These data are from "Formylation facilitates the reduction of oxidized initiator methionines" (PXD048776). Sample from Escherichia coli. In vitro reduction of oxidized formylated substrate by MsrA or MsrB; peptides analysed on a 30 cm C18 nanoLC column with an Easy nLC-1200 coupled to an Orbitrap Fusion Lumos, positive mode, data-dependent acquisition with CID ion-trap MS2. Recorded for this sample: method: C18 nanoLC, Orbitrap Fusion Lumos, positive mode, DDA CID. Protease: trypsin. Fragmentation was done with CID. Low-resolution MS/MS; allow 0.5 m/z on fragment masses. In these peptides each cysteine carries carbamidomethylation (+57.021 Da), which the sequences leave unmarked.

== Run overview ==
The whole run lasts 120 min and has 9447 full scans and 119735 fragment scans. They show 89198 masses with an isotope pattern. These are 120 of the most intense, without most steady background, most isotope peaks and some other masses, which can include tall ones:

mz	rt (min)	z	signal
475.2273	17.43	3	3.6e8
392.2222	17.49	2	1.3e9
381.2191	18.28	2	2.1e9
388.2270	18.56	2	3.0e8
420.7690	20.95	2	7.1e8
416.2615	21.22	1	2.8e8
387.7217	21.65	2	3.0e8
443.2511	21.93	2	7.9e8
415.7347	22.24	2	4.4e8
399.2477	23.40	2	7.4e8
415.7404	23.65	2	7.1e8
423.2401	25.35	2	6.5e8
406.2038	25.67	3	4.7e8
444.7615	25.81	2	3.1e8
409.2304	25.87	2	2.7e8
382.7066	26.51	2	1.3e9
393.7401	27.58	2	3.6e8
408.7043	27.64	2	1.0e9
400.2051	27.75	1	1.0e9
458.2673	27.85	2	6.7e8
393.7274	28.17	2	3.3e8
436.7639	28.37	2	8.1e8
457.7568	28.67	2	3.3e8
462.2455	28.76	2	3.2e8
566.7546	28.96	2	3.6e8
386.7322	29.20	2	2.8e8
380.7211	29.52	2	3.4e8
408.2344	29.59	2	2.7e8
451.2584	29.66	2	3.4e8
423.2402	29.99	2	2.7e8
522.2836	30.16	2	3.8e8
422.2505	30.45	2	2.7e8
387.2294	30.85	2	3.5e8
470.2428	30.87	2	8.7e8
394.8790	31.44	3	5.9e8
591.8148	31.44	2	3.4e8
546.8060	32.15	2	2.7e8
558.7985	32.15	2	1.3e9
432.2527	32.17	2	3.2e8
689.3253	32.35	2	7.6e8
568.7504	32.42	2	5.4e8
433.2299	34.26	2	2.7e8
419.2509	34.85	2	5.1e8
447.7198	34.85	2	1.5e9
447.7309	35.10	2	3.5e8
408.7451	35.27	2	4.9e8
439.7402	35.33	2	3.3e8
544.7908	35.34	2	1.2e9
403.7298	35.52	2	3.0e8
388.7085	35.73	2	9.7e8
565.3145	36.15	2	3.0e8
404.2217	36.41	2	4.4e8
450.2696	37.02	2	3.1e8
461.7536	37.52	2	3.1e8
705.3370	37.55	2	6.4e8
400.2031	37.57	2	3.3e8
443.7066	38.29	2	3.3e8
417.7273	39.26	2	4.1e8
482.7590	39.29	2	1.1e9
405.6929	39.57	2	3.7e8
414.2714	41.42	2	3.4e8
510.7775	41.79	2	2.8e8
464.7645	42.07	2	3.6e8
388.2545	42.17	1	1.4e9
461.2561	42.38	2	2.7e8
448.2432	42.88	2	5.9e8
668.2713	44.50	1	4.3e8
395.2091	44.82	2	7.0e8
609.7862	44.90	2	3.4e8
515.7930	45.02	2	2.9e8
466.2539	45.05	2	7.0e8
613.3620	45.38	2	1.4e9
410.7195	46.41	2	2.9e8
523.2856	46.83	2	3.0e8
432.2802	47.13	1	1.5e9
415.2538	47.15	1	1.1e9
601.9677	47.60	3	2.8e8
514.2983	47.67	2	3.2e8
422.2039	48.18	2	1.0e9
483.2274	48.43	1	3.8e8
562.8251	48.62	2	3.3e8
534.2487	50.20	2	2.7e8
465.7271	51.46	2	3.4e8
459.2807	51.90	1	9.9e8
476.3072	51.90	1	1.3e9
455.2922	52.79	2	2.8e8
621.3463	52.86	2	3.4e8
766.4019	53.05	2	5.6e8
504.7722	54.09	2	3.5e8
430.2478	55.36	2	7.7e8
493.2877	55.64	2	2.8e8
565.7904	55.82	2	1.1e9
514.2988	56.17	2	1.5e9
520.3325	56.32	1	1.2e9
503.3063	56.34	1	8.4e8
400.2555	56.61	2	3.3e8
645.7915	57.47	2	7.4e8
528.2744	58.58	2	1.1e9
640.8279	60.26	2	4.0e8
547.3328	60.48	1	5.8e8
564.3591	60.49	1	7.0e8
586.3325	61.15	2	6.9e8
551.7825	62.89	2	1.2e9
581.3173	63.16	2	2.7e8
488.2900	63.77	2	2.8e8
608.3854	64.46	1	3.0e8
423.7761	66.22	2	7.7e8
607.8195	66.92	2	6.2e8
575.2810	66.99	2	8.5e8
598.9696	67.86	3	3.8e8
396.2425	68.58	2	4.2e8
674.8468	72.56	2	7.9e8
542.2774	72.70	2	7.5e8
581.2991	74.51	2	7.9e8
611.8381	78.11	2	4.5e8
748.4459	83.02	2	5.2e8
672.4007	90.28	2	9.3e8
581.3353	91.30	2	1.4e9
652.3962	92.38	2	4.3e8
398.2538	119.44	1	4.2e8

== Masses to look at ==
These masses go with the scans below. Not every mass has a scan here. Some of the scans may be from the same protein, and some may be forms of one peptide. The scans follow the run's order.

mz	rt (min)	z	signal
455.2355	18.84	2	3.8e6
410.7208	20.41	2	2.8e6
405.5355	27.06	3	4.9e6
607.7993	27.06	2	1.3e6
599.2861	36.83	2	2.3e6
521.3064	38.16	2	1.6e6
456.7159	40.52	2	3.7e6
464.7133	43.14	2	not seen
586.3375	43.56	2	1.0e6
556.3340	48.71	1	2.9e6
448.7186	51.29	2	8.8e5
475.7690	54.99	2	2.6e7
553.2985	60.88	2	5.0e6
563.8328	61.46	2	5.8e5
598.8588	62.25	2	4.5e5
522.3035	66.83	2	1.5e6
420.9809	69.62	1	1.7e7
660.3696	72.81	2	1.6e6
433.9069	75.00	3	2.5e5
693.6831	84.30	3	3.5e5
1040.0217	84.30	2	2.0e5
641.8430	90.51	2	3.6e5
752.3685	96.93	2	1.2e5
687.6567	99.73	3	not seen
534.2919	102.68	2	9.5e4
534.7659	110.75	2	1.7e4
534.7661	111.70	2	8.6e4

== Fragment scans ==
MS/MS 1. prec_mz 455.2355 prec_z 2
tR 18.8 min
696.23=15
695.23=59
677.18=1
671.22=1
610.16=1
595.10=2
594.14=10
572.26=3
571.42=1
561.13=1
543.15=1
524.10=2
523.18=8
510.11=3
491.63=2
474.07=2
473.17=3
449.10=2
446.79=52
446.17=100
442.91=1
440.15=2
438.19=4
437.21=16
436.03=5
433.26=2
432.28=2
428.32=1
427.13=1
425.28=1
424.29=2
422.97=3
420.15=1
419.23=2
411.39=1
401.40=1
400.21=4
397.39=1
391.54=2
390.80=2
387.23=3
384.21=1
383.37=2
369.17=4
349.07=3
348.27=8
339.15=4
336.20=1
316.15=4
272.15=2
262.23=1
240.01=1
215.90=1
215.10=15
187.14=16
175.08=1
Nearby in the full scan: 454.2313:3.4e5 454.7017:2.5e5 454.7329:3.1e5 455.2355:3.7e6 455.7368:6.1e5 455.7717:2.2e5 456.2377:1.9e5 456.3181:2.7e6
Labelled peaks: y3 +SSR at 349.07 | y5 +SS at 523.18 | y6 +A at 594.14 | y7 +T at 695.23 | y7++ at 348.27 | b2 +TL at 215.10 | b3 +T at 316.15 | b4 +A at 387.23 | b4-H2O at 369.17 | a2 at 187.14 | precursor-H2O++ at 446.17 | y5 isotope at 524.10 | y6 isotope at 595.10 | y7 isotope at 696.23
ID: TLTASSSSR (confident)

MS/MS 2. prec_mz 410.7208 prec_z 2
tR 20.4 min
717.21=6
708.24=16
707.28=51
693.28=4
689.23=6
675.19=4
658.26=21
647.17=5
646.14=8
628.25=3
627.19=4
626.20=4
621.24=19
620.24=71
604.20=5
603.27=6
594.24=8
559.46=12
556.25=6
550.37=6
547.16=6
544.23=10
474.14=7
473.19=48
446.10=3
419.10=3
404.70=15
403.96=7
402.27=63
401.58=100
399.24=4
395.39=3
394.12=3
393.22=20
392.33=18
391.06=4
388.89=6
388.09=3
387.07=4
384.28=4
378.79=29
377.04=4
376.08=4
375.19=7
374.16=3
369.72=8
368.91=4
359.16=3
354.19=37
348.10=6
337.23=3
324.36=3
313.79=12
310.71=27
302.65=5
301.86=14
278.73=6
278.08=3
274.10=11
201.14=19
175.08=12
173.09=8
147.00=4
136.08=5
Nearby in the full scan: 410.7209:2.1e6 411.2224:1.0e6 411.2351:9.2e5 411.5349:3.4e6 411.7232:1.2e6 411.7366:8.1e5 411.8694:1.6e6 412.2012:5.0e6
Labelled peaks: y1 +R at 175.08 | y2 +V at 274.10 | y4 +AQ at 473.19 | y5 +M[Oxidation] at 620.24 | y5++ at 310.71 | y6 +S at 707.28 | y6++ at 354.19 | b2 +IS at 201.14 | b3 +M[Oxidation] at 348.10 | b4 +A at 419.10 | b5 +Q at 547.16 | b6 +V at 646.14 | y5-NH3 at 603.27 | y6-H2O at 689.23 | a2 at 173.09 | precursor-H2O++ at 401.58 | y4 isotope at 474.14 | y5 isotope at 621.24 | y6 isotope at 708.24
ID: ISM[Oxidation]AQVR (confident)

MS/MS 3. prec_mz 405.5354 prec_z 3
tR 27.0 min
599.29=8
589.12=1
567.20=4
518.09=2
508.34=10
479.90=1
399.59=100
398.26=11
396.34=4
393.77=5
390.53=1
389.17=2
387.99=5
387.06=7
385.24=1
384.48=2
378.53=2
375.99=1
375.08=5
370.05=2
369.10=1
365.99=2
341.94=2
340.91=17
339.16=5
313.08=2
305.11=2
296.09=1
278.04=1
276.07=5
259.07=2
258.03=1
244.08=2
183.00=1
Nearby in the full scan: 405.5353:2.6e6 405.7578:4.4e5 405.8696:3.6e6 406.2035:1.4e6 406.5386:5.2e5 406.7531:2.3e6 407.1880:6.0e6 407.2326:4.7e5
Labelled peaks: y5++ at 305.11 | y6++ +A at 340.91 | y7++ +D at 398.26 | y9++ +GY at 508.34 | precursor-H2O+++ at 399.59
ID: QAGYDASHPLR (confident)

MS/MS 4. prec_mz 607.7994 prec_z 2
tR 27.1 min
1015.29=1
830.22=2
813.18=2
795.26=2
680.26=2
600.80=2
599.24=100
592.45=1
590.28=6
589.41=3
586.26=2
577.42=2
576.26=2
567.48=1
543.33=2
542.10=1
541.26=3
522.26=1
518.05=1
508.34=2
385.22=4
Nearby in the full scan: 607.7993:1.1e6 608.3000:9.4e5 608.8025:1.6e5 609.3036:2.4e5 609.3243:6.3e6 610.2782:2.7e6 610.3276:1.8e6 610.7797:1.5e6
Labelled peaks: y3 +PLR at 385.22 | y4 +H at 522.26 | y7 +DAS at 795.26 | b8 at 830.22
ID: QAGYDASHPLR (confident)

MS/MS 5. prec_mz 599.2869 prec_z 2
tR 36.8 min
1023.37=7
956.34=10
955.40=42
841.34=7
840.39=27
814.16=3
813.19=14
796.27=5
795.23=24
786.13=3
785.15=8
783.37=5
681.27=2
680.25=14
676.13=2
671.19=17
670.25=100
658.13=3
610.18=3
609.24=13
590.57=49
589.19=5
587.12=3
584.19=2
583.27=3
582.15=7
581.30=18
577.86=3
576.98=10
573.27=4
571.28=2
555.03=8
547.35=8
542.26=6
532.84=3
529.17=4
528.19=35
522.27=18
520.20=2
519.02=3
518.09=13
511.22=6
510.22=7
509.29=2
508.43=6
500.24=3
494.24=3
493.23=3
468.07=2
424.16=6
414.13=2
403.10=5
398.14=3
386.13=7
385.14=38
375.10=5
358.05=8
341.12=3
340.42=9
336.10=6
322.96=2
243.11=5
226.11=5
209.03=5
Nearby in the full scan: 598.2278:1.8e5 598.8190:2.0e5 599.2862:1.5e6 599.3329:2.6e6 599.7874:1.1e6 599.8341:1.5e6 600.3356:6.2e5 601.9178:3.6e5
Against scan 4, this peptide measures about 17.03 Da lighter. Recurring here: scan 4's y3 and y4. Shifted by that mass: that scan's b8 to 813.19.
Labelled peaks: y3 +PLR at 385.14 | y4 +H at 522.27 | y5 +S at 609.24 | y6 +A at 680.25 | y6++ at 340.42 | b4 at 403.10 | b5 +D at 518.09 | b6 +A at 589.19 | b7 +S at 676.13 | b8 +H at 813.19 | b10 +PL at 1023.37 | b7-H2O at 658.13 | a4 at 375.10 | y7 or b8-H2O at 795.23 | precursor-H2O++ at 590.57 | b5 isotope at 519.02 | y5 isotope at 610.18 | y6 isotope at 681.27 | b8 isotope at 814.16
ID: [Gln->pyro-Glu]-QAGYDASHPLR (confident)

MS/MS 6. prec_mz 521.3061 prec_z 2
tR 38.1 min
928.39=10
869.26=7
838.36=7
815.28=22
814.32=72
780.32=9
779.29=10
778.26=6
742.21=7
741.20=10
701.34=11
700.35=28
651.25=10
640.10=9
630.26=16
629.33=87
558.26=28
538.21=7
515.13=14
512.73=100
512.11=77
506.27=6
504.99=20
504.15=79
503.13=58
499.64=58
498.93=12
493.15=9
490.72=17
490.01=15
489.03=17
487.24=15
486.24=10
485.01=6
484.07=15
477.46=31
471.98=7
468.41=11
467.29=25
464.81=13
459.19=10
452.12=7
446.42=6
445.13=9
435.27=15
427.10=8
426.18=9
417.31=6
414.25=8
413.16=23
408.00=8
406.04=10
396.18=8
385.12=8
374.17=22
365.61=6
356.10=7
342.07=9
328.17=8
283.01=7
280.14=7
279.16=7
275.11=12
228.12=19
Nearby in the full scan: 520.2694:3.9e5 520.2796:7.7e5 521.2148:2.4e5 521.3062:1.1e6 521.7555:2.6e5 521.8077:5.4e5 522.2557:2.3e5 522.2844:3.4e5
Labelled peaks: y3 +AGK at 275.11 | y4 +V at 374.17 | y5 +I at 487.24 | y6 +A at 558.26 | y7 +A at 629.33 | y8 +A at 700.35 | y9 +N at 814.32 | y10 +N at 928.39 | y10++ at 464.81 | b2 +IN at 228.12 | b3 +N at 342.07 | b4 +A at 413.16 | b5 +A at 484.07 | b9 at 838.36 | y4-H2O at 356.10 | b4-NH3 at 396.18 | b6-NH3 at 538.21 | b7-NH3 at 651.25 | a4 at 385.12 | precursor-H2O++ at 512.11 | b4 isotope at 414.25 | b5 isotope at 485.01 | y7 isotope at 630.26 | y8 isotope at 701.34 | y9 isotope at 815.28
ID: INNAAAIVAGK (confident)

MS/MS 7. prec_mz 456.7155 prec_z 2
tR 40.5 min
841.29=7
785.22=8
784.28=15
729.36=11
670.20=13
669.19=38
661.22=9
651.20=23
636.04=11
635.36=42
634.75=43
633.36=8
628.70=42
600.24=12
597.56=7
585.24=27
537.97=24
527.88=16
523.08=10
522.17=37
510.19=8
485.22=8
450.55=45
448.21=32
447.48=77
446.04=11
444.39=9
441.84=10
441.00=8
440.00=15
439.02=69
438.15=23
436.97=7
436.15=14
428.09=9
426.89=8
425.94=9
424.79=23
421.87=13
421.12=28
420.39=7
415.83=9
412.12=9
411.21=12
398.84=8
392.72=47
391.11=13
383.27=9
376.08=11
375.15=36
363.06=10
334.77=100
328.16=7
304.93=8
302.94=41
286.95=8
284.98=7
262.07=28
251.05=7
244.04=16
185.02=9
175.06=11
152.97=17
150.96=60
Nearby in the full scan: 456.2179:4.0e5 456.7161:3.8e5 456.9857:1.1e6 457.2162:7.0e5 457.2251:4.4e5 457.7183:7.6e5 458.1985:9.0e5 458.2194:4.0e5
Labelled peaks: y1 +R at 175.06 | y2 +S at 262.07 | y3 +L at 375.15 | y4 +M[Oxidation] at 522.17 | y5 +F at 669.19 | y6 +D at 784.28 | y6++ at 392.72 | y7 +G at 841.29 | y7++ at 421.12 | b3 +AGD at 244.04 | b4 +F at 391.11 | b5 +M[Oxidation] at 537.97 | b6 +L at 651.20 | a4 at 363.06 | a5 at 510.19 | precursor-H2O++ at 447.48 | y3 isotope at 376.08 | y4 isotope at 523.08 | y5 isotope at 670.20 | y6 isotope at 785.22
ID: AGDFM[Oxidation]LSR (confident)

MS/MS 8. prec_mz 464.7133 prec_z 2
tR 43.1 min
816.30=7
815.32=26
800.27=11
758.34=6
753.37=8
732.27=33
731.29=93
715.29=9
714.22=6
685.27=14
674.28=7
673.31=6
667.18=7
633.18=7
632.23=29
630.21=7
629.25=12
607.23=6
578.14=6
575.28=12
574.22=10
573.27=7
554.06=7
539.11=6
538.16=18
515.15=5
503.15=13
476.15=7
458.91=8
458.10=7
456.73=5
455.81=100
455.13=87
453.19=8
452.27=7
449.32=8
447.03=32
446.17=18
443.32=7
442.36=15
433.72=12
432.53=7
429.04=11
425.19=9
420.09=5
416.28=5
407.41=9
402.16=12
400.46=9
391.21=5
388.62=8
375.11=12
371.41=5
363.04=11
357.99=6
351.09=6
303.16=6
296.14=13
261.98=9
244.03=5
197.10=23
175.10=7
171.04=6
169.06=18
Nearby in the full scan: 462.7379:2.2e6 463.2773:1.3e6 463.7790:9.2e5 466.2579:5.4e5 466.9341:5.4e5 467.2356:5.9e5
Compared with scan 7, the neutral mass is about 16.00 Da heavier. Shared peaks include scan 7's b4, y1, y2 and y3. Shifted by that mass: that scan's b5 to 554.06, b6 to 667.18, y4 to 538.16, y5 to 685.27, y6 to 800.27.
Labelled peaks: y1 +R at 175.10 | y2 +S at 261.98 | y3 +L at 375.11 | y4 +M[Dioxidation] at 538.16 | y5 +F at 685.27 | y6 +D at 800.27 | y7++ +G at 429.04 | b4 at 391.21 | b5 +M[Dioxidation] at 554.06 | b6 +L at 667.18 | a4 at 363.04 | precursor-H2O++ at 455.81 | y4 isotope at 539.11
ID: AGDFM[Dioxidation]LSR (fairly confident)

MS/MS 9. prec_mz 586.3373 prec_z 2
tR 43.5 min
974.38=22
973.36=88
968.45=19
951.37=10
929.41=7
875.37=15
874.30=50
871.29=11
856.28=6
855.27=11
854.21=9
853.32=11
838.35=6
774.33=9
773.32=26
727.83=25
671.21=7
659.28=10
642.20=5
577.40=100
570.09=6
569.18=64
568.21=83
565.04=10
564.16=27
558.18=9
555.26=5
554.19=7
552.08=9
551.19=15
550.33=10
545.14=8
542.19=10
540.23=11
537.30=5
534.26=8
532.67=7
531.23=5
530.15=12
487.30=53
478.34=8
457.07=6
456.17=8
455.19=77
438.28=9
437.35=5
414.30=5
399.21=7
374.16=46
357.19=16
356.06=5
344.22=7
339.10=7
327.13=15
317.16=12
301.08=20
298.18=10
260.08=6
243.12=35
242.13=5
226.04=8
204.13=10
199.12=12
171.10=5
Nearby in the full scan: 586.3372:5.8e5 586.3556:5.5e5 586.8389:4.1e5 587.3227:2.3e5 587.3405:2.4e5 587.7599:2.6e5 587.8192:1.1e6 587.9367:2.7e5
Labelled peaks: y2 +GK at 204.13 | y3 +L at 317.16 | y5 +NV at 530.15 | y6 +E at 659.28 | y7 +N at 773.32 | y8 +T at 874.30 | y9 +V at 973.36 | y9++ at 487.30 | b2 +VV at 199.12 | b3 +V at 298.18 | b8 at 855.27 | b9 +L at 968.45 | b8-NH3 at 838.35 | b9-NH3 at 951.37 | a2 at 171.10 | precursor-H2O++ at 577.40 | y5 isotope at 531.23 | y7 isotope at 774.33 | y8 isotope at 875.37 | y9 isotope at 974.38
ID: VVVTNENVLGK (confident)

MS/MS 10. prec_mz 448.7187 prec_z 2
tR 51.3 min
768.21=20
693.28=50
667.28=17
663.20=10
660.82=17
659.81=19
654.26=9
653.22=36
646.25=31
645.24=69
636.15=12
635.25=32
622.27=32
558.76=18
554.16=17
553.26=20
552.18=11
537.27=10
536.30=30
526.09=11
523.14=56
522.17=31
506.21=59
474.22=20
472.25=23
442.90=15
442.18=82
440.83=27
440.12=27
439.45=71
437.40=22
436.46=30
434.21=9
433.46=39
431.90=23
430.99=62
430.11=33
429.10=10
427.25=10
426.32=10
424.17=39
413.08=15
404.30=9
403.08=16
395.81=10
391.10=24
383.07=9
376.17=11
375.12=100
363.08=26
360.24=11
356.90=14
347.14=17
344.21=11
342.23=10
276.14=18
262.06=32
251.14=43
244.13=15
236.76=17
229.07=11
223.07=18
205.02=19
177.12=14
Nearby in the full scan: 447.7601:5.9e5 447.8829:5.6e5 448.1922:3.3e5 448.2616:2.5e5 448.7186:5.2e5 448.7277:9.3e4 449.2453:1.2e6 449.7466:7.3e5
Compared with scan 7, the neutral mass is about 15.99 Da lighter. Shared peaks include that scan's b3, b4, y2 and y3. Moved by the same mass: that scan's b5 to 522.17, b6 to 635.25, y4 to 506.21, y5 to 653.22, y6 to 768.21.
Labelled peaks: y2 +SR at 262.06 | y3 +L at 375.12 | y4 +M at 506.21 | y5 +F at 653.22 | y6 +D at 768.21 | b3 +AGD at 244.13 | b4 +F at 391.10 | b5 +M at 522.17 | b6 +L at 635.25 | precursor-H2O++ at 439.45 | y3 isotope at 376.17 | b6 isotope at 636.15 | y5 isotope at 654.26
ID: AGDFMLSR (confident)

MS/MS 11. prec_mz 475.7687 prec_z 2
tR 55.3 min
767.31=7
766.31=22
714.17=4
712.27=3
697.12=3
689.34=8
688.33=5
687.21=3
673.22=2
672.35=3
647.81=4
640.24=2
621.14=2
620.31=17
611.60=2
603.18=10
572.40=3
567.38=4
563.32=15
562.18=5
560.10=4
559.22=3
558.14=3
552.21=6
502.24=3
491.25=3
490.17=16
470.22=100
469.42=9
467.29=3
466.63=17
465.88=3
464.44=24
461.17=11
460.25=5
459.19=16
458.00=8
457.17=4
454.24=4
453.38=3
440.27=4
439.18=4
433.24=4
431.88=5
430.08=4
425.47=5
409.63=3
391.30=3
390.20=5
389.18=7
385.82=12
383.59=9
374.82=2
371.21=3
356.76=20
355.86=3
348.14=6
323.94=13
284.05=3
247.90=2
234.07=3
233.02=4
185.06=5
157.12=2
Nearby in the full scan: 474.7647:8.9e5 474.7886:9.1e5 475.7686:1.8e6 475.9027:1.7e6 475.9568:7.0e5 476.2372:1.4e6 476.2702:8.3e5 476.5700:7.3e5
Labelled peaks: y3 +VDR at 389.18 | y4 +T at 490.17 | y5 +L at 603.18 | y6 +Y at 766.31 | y6++ at 383.59 | b2 +AL at 185.06 | b3 +Y at 348.14 | b4 +L at 461.17 | b5 +T at 562.18 | a4 at 433.24 | precursor-H2O++ at 466.63 | y4 isotope at 491.25 | y6 isotope at 767.31
ID: ALYLTVDR (confident)

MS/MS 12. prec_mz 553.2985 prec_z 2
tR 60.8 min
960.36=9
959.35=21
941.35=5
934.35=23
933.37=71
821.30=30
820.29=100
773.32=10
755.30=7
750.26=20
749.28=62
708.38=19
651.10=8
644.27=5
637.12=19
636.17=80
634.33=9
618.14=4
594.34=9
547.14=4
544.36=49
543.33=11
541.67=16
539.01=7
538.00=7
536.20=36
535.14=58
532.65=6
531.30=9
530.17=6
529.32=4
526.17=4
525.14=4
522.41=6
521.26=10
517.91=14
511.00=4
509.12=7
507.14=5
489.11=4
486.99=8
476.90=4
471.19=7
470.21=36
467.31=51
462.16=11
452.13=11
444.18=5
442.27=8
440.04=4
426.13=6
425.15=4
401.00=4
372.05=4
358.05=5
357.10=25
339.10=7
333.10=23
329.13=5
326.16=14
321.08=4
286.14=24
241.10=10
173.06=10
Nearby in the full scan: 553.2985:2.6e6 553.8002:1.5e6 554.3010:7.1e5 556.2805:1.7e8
Labelled peaks: y2 +WK at 333.10 | y3 +E at 462.16 | y5 +SS at 636.17 | y6 +L at 749.28 | y7 +A at 820.29 | y8 +I at 933.37 | y8++ at 467.31 | b2 +TA at 173.06 | b3 +I at 286.14 | b4 +A at 357.10 | b5 +L at 470.21 | b7 +SS at 644.27 | b8 +E at 773.32 | b9 +W at 959.35 | y3-H2O at 444.18 | y5-H2O at 618.14 | b4-H2O at 339.10 | b5-H2O at 452.13 | b8-H2O at 755.30 | b9-H2O at 941.35 | a4 at 329.13 | a6 at 529.32 | precursor-H2O++ at 544.36 | b4 isotope at 358.05 | b5 isotope at 471.19 | y5 isotope at 637.12 | y6 isotope at 750.26 | y7 isotope at 821.30 | y8 isotope at 934.35 | b9 isotope at 960.36
ID: TAIALSSEWK (confident)

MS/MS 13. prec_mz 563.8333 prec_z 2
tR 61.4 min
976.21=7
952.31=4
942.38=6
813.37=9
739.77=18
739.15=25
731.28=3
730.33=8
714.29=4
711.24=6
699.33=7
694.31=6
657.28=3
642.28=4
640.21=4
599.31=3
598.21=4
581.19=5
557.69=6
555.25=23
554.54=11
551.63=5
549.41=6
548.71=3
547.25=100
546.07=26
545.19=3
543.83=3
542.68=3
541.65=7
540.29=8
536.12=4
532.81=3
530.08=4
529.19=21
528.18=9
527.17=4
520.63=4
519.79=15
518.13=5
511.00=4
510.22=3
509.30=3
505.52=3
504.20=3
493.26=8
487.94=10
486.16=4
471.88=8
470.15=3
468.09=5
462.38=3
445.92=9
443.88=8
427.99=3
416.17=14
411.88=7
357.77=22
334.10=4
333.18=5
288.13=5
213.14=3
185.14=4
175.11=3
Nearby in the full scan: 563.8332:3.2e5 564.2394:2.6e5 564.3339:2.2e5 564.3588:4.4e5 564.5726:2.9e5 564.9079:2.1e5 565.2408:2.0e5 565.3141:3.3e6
Labelled peaks: y1 +R at 175.11 | y2 +I at 288.13 | y3 +Q at 416.17 | y4 +I at 529.19 | y5 +L at 642.28 | y6 +G at 699.33 | y7 +N at 813.37 | y8 +E at 942.38 | b2 +LA at 185.14 | b4 +EN at 427.99 | b6 +GL at 598.21 | b7 +I at 711.24 | b9 +QI at 952.31 | b5-NH3 at 468.09 | b6-NH3 at 581.19 | b7-NH3 at 694.31 | precursor-H2O++ at 554.54 | y4 isotope at 530.08
ID: LAENGLIQIR (confident)

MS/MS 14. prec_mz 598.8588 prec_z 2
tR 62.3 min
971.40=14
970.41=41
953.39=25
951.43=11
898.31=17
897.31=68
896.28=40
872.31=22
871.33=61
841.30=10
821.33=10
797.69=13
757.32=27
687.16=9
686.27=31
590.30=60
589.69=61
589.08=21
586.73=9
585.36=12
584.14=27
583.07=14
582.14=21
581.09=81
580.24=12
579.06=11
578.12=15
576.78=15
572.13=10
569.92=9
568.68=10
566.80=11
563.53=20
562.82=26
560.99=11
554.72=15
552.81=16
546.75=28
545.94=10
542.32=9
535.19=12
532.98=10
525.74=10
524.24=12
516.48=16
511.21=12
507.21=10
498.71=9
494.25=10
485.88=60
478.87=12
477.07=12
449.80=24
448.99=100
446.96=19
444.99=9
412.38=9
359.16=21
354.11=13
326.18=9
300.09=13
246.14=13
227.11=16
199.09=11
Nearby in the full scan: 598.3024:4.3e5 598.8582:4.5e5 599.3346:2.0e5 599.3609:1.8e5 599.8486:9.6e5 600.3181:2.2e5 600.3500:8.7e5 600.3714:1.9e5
Labelled peaks: y2 +AR at 246.14 | y3 +L at 359.16 | y5 +NV at 572.13 | y6 +N at 686.27 | y7 +A at 757.32 | y8 +N at 871.33 | y9 +V at 970.41 | y9++ at 485.88 | y10++ +L at 542.32 | b2 +LL at 227.11 | b3 +V at 326.18 | b5 +NA at 511.21 | b9 at 951.43 | y9-NH3 at 953.39 | b8-NH3 at 821.33 | a2 at 199.09 | precursor-H2O++ at 589.69 | y6 isotope at 687.16 | y8 isotope at 872.31 | y9 isotope at 971.40
ID: LLVNANNVLAR (confident)

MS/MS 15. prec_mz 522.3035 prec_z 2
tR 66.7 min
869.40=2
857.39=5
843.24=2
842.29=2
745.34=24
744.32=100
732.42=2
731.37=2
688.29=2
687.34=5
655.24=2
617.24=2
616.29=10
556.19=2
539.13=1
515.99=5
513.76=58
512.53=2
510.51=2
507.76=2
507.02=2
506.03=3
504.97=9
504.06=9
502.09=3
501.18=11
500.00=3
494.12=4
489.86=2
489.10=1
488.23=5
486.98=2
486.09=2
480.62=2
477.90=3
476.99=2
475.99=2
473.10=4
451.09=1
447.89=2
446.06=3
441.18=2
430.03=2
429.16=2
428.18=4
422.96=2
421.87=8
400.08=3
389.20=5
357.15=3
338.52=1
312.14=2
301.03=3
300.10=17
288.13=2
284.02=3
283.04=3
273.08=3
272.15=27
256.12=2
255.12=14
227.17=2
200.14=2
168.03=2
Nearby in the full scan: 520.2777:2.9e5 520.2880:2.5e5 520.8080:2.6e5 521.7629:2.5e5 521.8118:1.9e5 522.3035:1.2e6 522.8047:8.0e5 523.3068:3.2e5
Labelled peaks: y2 +LR at 288.13 | y3 +T at 389.20 | y4 +V at 488.23 | y5 +Q at 616.29 | y6 +A at 687.34 | y7 +G at 744.32 | y8 +L at 857.39 | b2 +WL at 300.10 | b3 +G at 357.15 | b4 +A at 428.18 | b5 +Q at 556.19 | b6 +V at 655.24 | b8 +TL at 869.40 | a2 at 272.15 | y4 isotope at 489.10 | y5 isotope at 617.24 | y6 isotope at 688.29 | y7 isotope at 745.34
ID: WLGAQVTLR (confident)

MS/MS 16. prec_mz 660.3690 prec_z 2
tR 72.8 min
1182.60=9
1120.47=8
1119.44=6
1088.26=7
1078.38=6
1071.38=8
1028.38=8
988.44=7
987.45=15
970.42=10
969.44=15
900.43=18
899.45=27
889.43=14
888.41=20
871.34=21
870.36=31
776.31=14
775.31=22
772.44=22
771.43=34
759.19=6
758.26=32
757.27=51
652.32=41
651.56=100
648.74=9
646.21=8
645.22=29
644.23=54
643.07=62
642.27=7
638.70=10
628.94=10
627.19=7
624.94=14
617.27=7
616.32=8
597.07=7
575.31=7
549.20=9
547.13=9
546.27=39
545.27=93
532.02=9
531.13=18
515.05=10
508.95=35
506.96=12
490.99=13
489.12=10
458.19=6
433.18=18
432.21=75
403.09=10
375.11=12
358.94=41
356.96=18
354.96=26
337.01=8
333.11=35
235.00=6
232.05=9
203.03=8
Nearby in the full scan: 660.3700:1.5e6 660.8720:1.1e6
Labelled peaks: y2 +GR at 232.05 | y3 +T at 333.11 | y4 +V at 432.21 | y5 +I at 545.27 | y7 +LI at 771.43 | y8 +Q at 899.45 | y10 +GY at 1119.44 | b5 at 549.20 | b7 +LI at 775.31 | b8 +I at 888.41 | b9 +V at 987.45 | b4-H2O at 403.09 | b5-H2O at 531.13 | b7-H2O at 757.27 | b8-H2O at 870.36 | b9-H2O at 969.44 | b10-NH3 at 1071.38 | precursor-H2O++ at 651.56 | y4 isotope at 433.18 | y5 isotope at 546.27 | b7-H2O isotope at 758.26 | y7 isotope at 772.44 | b7 isotope at 776.31 | b8 isotope at 889.43 | y8 isotope at 900.43 | b9 isotope at 988.44
ID: EAGYQLIIVTGR (confident)

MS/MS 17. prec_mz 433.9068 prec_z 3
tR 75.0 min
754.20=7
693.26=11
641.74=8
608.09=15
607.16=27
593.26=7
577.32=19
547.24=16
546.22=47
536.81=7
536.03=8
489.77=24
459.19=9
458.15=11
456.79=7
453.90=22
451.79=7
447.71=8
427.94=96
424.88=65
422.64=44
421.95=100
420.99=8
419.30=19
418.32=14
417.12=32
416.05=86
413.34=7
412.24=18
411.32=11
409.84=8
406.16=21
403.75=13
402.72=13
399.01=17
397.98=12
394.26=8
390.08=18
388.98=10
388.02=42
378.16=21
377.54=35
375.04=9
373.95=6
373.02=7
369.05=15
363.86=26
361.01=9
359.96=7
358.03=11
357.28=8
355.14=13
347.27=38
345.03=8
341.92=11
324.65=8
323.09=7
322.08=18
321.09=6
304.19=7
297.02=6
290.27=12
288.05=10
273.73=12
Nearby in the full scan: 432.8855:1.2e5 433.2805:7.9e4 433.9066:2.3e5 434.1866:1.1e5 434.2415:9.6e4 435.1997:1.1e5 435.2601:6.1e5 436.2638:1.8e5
Labelled peaks: y3 +LQK at 388.02 | y5 +SA at 546.22 | y5++ at 273.73 | y6 +F at 693.26 | y6++ at 347.27 | b5 at 607.16 | b5++ at 304.19 | b6 +F at 754.20 | b6++ at 377.54 | b8++ +SA at 456.79 | b10++ or y10-H2O++ at 577.32 | precursor-H2O+++ at 427.94 | y3 isotope at 388.98 | y5 isotope at 547.24
ID: QHLDIFSALQK (fairly confident)

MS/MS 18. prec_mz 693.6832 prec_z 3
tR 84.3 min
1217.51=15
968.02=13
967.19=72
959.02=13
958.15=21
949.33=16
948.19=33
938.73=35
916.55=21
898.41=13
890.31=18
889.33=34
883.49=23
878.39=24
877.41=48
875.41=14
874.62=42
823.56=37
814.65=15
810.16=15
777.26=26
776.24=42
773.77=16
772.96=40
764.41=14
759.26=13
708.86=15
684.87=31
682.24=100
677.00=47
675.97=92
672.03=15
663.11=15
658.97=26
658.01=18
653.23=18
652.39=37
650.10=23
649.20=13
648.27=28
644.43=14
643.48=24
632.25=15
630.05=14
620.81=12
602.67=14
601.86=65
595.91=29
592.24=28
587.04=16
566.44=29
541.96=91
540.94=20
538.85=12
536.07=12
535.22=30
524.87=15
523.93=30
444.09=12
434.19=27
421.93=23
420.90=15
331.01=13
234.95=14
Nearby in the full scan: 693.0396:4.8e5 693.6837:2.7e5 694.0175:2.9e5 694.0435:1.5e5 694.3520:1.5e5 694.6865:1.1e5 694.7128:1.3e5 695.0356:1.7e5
Labelled peaks: y4 at 434.19 | y5 +T at 535.22 | y6 +I at 648.27 | y8 +TQ at 877.41 | y10++ +QA at 538.85 | y11++ +N at 595.91 | y13++ +LL at 708.86 | y16++ +YDA at 883.49 | b5 at 592.24 | b6 +A at 663.11 | b8 +LL at 889.33 | b10++ +NQ at 566.44 | b11++ +A at 601.86 | b14++ +TQI at 772.96 | b15++ +T at 823.56 | b17++ +DA at 916.55 | b18++ +T at 967.19 | b12-H2O++ or y12-H2O++ at 643.48 | y12++ or b12++ at 652.39 | b7-NH3 or y7-NH3 at 759.26 | b7 or y7 at 776.24 | y5 isotope at 536.07 | y6 isotope at 649.20 | y8 isotope at 878.39 | b8 isotope at 890.31
ID: NAQYDALLNQATQITDATK (confident)

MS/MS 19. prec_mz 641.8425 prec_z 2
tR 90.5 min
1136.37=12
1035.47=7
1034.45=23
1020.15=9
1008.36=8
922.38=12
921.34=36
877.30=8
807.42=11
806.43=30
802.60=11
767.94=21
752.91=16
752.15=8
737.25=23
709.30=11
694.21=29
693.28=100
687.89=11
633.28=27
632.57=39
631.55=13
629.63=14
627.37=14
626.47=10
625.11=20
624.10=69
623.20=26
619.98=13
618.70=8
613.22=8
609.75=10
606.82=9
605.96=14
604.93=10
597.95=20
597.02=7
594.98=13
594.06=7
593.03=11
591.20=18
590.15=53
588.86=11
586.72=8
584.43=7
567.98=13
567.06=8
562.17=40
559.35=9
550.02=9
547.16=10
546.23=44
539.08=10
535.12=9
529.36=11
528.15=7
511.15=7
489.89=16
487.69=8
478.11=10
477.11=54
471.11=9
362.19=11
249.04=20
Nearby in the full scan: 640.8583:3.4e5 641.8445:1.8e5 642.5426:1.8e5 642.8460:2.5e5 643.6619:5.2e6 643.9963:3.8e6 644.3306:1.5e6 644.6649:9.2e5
Against scan 17, the neutral mass is about 17.03 Da lighter. The peaks in common include scan 17's y5 and y6. Shifted by that mass: that scan's b5 to 590.15, b6 to 737.25.
Labelled peaks: y5 at 546.23 | y6 +F at 693.28 | y7 +I at 806.43 | y8 +D at 921.34 | y9 +L at 1034.45 | y10++ +H at 586.72 | b2 +[Gln->pyro-Glu]-QH at 249.04 | b3 +L at 362.19 | b4 +D at 477.11 | b5 +I at 590.15 | b6 +F at 737.25 | b9 +SAL at 1008.36 | b10 +Q at 1136.37 | y5-H2O at 528.15 | b8-H2O at 877.30 | a6 at 709.30 | precursor-H2O++ at 632.57 | b4 isotope at 478.11 | y5 isotope at 547.16 | b5 isotope at 591.20 | y6 isotope at 694.21 | y7 isotope at 807.42 | y8 isotope at 922.38 | y9 isotope at 1035.47
ID: [Gln->pyro-Glu]-QHLDIFSALQK (confident)

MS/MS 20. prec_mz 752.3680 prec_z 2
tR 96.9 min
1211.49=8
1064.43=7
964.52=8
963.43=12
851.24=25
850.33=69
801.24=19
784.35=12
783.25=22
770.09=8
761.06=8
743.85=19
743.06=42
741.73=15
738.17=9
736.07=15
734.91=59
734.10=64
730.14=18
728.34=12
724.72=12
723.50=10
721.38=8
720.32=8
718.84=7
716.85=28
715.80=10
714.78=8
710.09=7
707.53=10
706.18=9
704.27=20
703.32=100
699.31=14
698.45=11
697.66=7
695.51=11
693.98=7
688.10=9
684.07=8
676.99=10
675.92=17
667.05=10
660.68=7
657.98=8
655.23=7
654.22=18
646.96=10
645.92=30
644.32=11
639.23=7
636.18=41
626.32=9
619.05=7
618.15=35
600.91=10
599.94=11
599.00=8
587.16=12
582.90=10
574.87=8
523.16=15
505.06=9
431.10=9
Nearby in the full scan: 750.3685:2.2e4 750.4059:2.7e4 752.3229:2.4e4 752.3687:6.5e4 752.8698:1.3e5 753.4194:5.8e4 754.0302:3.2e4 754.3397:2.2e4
Labelled peaks: y6 at 703.32 | y7 +F at 850.33 | y8 +L at 963.43 | y9 +T at 1064.43 | y10 +F at 1211.49 | b5 at 654.22 | b6 +F at 801.24 | b4-H2O at 523.16 | b5-H2O at 636.18 | b6-H2O at 783.25 | precursor-H2O++ at 743.06 | b5 isotope at 655.23 | y6 isotope at 704.27 | b6-H2O isotope at 784.35 | y7 isotope at 851.24 | y8 isotope at 964.52
ID: EM[Dioxidation]FTLFGPQFVR (fairly confident)

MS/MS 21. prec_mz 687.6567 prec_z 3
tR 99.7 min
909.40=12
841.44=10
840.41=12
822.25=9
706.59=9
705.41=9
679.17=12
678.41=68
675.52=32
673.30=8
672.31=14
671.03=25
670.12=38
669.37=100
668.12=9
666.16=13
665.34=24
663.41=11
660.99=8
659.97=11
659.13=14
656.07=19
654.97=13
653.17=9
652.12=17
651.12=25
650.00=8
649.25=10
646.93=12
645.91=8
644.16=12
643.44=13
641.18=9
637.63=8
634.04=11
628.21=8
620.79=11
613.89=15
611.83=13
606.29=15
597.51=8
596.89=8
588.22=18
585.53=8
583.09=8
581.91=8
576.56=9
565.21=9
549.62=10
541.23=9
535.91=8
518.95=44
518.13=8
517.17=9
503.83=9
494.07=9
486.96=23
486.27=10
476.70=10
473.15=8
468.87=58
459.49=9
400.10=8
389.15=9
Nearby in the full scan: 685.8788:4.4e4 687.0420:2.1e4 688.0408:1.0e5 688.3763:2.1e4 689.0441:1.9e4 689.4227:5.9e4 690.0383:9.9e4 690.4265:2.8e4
Labelled peaks: y8 at 909.40 | b4 at 517.17 | b9++ at 541.23 | b6-NH3 at 672.31 | b5 or y5 at 588.22 | b6-NH3 isotope at 673.30
ID: QSWDATYNDASSFLNTLK (tentative)

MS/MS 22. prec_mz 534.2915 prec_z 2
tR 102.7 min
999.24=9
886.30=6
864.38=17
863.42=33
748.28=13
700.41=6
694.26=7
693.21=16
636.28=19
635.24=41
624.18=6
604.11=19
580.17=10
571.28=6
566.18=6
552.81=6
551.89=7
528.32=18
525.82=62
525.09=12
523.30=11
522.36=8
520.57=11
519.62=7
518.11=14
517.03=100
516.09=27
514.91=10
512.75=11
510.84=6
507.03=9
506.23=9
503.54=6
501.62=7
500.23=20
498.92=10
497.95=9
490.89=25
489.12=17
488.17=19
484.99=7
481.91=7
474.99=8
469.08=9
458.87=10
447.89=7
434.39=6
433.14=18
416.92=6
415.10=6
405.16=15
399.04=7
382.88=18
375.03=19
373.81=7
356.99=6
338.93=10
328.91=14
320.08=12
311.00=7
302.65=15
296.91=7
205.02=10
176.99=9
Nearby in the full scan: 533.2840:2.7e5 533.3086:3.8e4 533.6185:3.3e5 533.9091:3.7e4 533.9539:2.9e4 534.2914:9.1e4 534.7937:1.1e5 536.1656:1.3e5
Labelled peaks: y3 +DLK at 375.03 | y4 +L at 488.17 | y5 +F at 635.24 | y6 +I at 748.28 | y7 +D at 863.42 | b2 +GF at 205.02 | b3 +D at 320.08 | b4 +I at 433.14 | b5 +F at 580.17 | b6 +L at 693.21 | y3-H2O at 356.99 | b4-H2O at 415.10 | a2 at 176.99 | precursor-H2O++ at 525.09 | y5 isotope at 636.28 | b6 isotope at 694.26 | y7 isotope at 864.38
ID: GFDIFLDLK (confident)

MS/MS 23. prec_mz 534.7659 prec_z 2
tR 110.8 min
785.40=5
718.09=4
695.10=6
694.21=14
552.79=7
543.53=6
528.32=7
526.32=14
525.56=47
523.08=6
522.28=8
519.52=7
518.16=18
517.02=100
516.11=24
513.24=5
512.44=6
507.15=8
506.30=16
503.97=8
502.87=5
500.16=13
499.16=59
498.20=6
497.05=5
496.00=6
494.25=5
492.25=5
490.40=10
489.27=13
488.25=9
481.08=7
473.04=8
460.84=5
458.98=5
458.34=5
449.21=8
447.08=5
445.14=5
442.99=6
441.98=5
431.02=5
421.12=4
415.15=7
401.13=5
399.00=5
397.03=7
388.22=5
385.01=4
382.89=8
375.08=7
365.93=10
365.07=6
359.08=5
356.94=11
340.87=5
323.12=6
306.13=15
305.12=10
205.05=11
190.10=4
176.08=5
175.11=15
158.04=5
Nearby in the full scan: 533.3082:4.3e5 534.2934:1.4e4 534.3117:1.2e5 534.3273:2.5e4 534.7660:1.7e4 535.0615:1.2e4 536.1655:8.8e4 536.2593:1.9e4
Labelled peaks: nothing assigned
ID: unknown

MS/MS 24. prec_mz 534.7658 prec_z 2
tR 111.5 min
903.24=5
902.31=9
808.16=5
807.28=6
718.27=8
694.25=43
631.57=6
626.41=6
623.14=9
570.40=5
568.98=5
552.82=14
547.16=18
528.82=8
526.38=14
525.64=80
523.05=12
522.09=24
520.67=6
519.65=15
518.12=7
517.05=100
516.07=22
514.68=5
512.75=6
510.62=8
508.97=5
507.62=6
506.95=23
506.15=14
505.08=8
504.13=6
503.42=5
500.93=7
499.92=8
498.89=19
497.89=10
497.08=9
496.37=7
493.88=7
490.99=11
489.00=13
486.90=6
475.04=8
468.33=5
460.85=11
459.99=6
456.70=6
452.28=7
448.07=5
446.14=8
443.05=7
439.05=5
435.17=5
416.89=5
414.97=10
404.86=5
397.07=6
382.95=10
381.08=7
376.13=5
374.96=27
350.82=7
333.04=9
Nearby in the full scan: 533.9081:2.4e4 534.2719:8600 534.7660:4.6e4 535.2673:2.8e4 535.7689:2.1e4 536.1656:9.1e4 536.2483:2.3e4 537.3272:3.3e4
Relative to scan 7, the neutral mass is about 156.10 Da heavier. Recurring here: scan 7's y3 and y4. Moved by the same mass: scan 7's b4 to 547.16 (b5 here), b5 to 694.25 (b6 here), b6 to 807.28 (b7 here).
Labelled peaks: y3 +LSR at 374.96 | y4 +M[Oxidation] at 522.09 | b5 at 547.16 | b6 +M[Oxidation] at 694.25 | b7 +L at 807.28 | y4-H2O at 504.13 | y4-NH3 at 505.08 | precursor-H2O++ at 525.64 | y3 isotope at 376.13
ID: RAGDFM[Oxidation]LSR (fairly confident)

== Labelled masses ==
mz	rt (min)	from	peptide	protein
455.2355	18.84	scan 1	TLTASSSSR	pyrF
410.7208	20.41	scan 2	ISM[Oxidation]AQVR	ydfH
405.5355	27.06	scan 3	QAGYDASHPLR	ygiS
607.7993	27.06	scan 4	QAGYDASHPLR	ygiS
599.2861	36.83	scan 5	[Gln->pyro-Glu]-QAGYDASHPLR	ygiS
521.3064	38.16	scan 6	INNAAAIVAGK	ygiS
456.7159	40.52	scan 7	AGDFM[Oxidation]LSR	ygiS
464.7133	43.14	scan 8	AGDFM[Dioxidation]LSR	ygiS
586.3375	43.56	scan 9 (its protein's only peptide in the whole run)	VVVTNENVLGK	yidE (rests on one peptide)
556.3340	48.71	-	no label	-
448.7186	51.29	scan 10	AGDFMLSR	ygiS
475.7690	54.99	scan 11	ALYLTVDR	ygiS
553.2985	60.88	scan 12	TAIALSSEWK	ygiS
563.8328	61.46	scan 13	LAENGLIQIR	ydfH
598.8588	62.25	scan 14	LLVNANNVLAR	xapR
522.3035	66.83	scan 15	WLGAQVTLR	ygiS
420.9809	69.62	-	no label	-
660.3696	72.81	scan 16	EAGYQLIIVTGR	ybhA
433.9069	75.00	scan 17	QHLDIFSALQK	ydfH
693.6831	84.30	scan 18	NAQYDALLNQATQITDATK	ygiS
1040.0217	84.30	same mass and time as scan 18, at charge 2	NAQYDALLNQATQITDATK	ygiS
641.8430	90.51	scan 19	[Gln->pyro-Glu]-QHLDIFSALQK	ydfH
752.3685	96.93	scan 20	EM[Dioxidation]FTLFGPQFVR	pyrF
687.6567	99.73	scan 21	QSWDATYNDASSFLNTLK (uncertain)	ygiS, if the peptide is right
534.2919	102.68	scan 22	GFDIFLDLK	pyrF
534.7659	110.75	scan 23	no label	-
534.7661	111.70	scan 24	RAGDFM[Oxidation]LSR	ygiS

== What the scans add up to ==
- Scans 1, 20 and 22: 3 peptides of Orotidine 5'-phosphate decarboxylase (pyrF, P08244). These scans cover residues 2-10, 48-59 and 65-73 of its 245 residues.
- Scans 2, 13, 17 and 19: 3 peptides of Uncharacterized HTH-type transcriptional regulator YdfH (ydfH, P0ACM3). These scans cover residues 59-68, 78-84 and 183-193 of its 228 residues.
- Scans 3, 4, 5, 6, 7, 8, 10, 11, 12, 15, 18 and 24: 8 peptides of Probable deoxycholate-binding periplasmic protein YgiS (ygiS, Q46863). These scans cover residues 139-149, 311-318, 368-378, 392-401, 403-411, 423-431 and 461-479 of its 535 residues. Scan 21 may belong here too.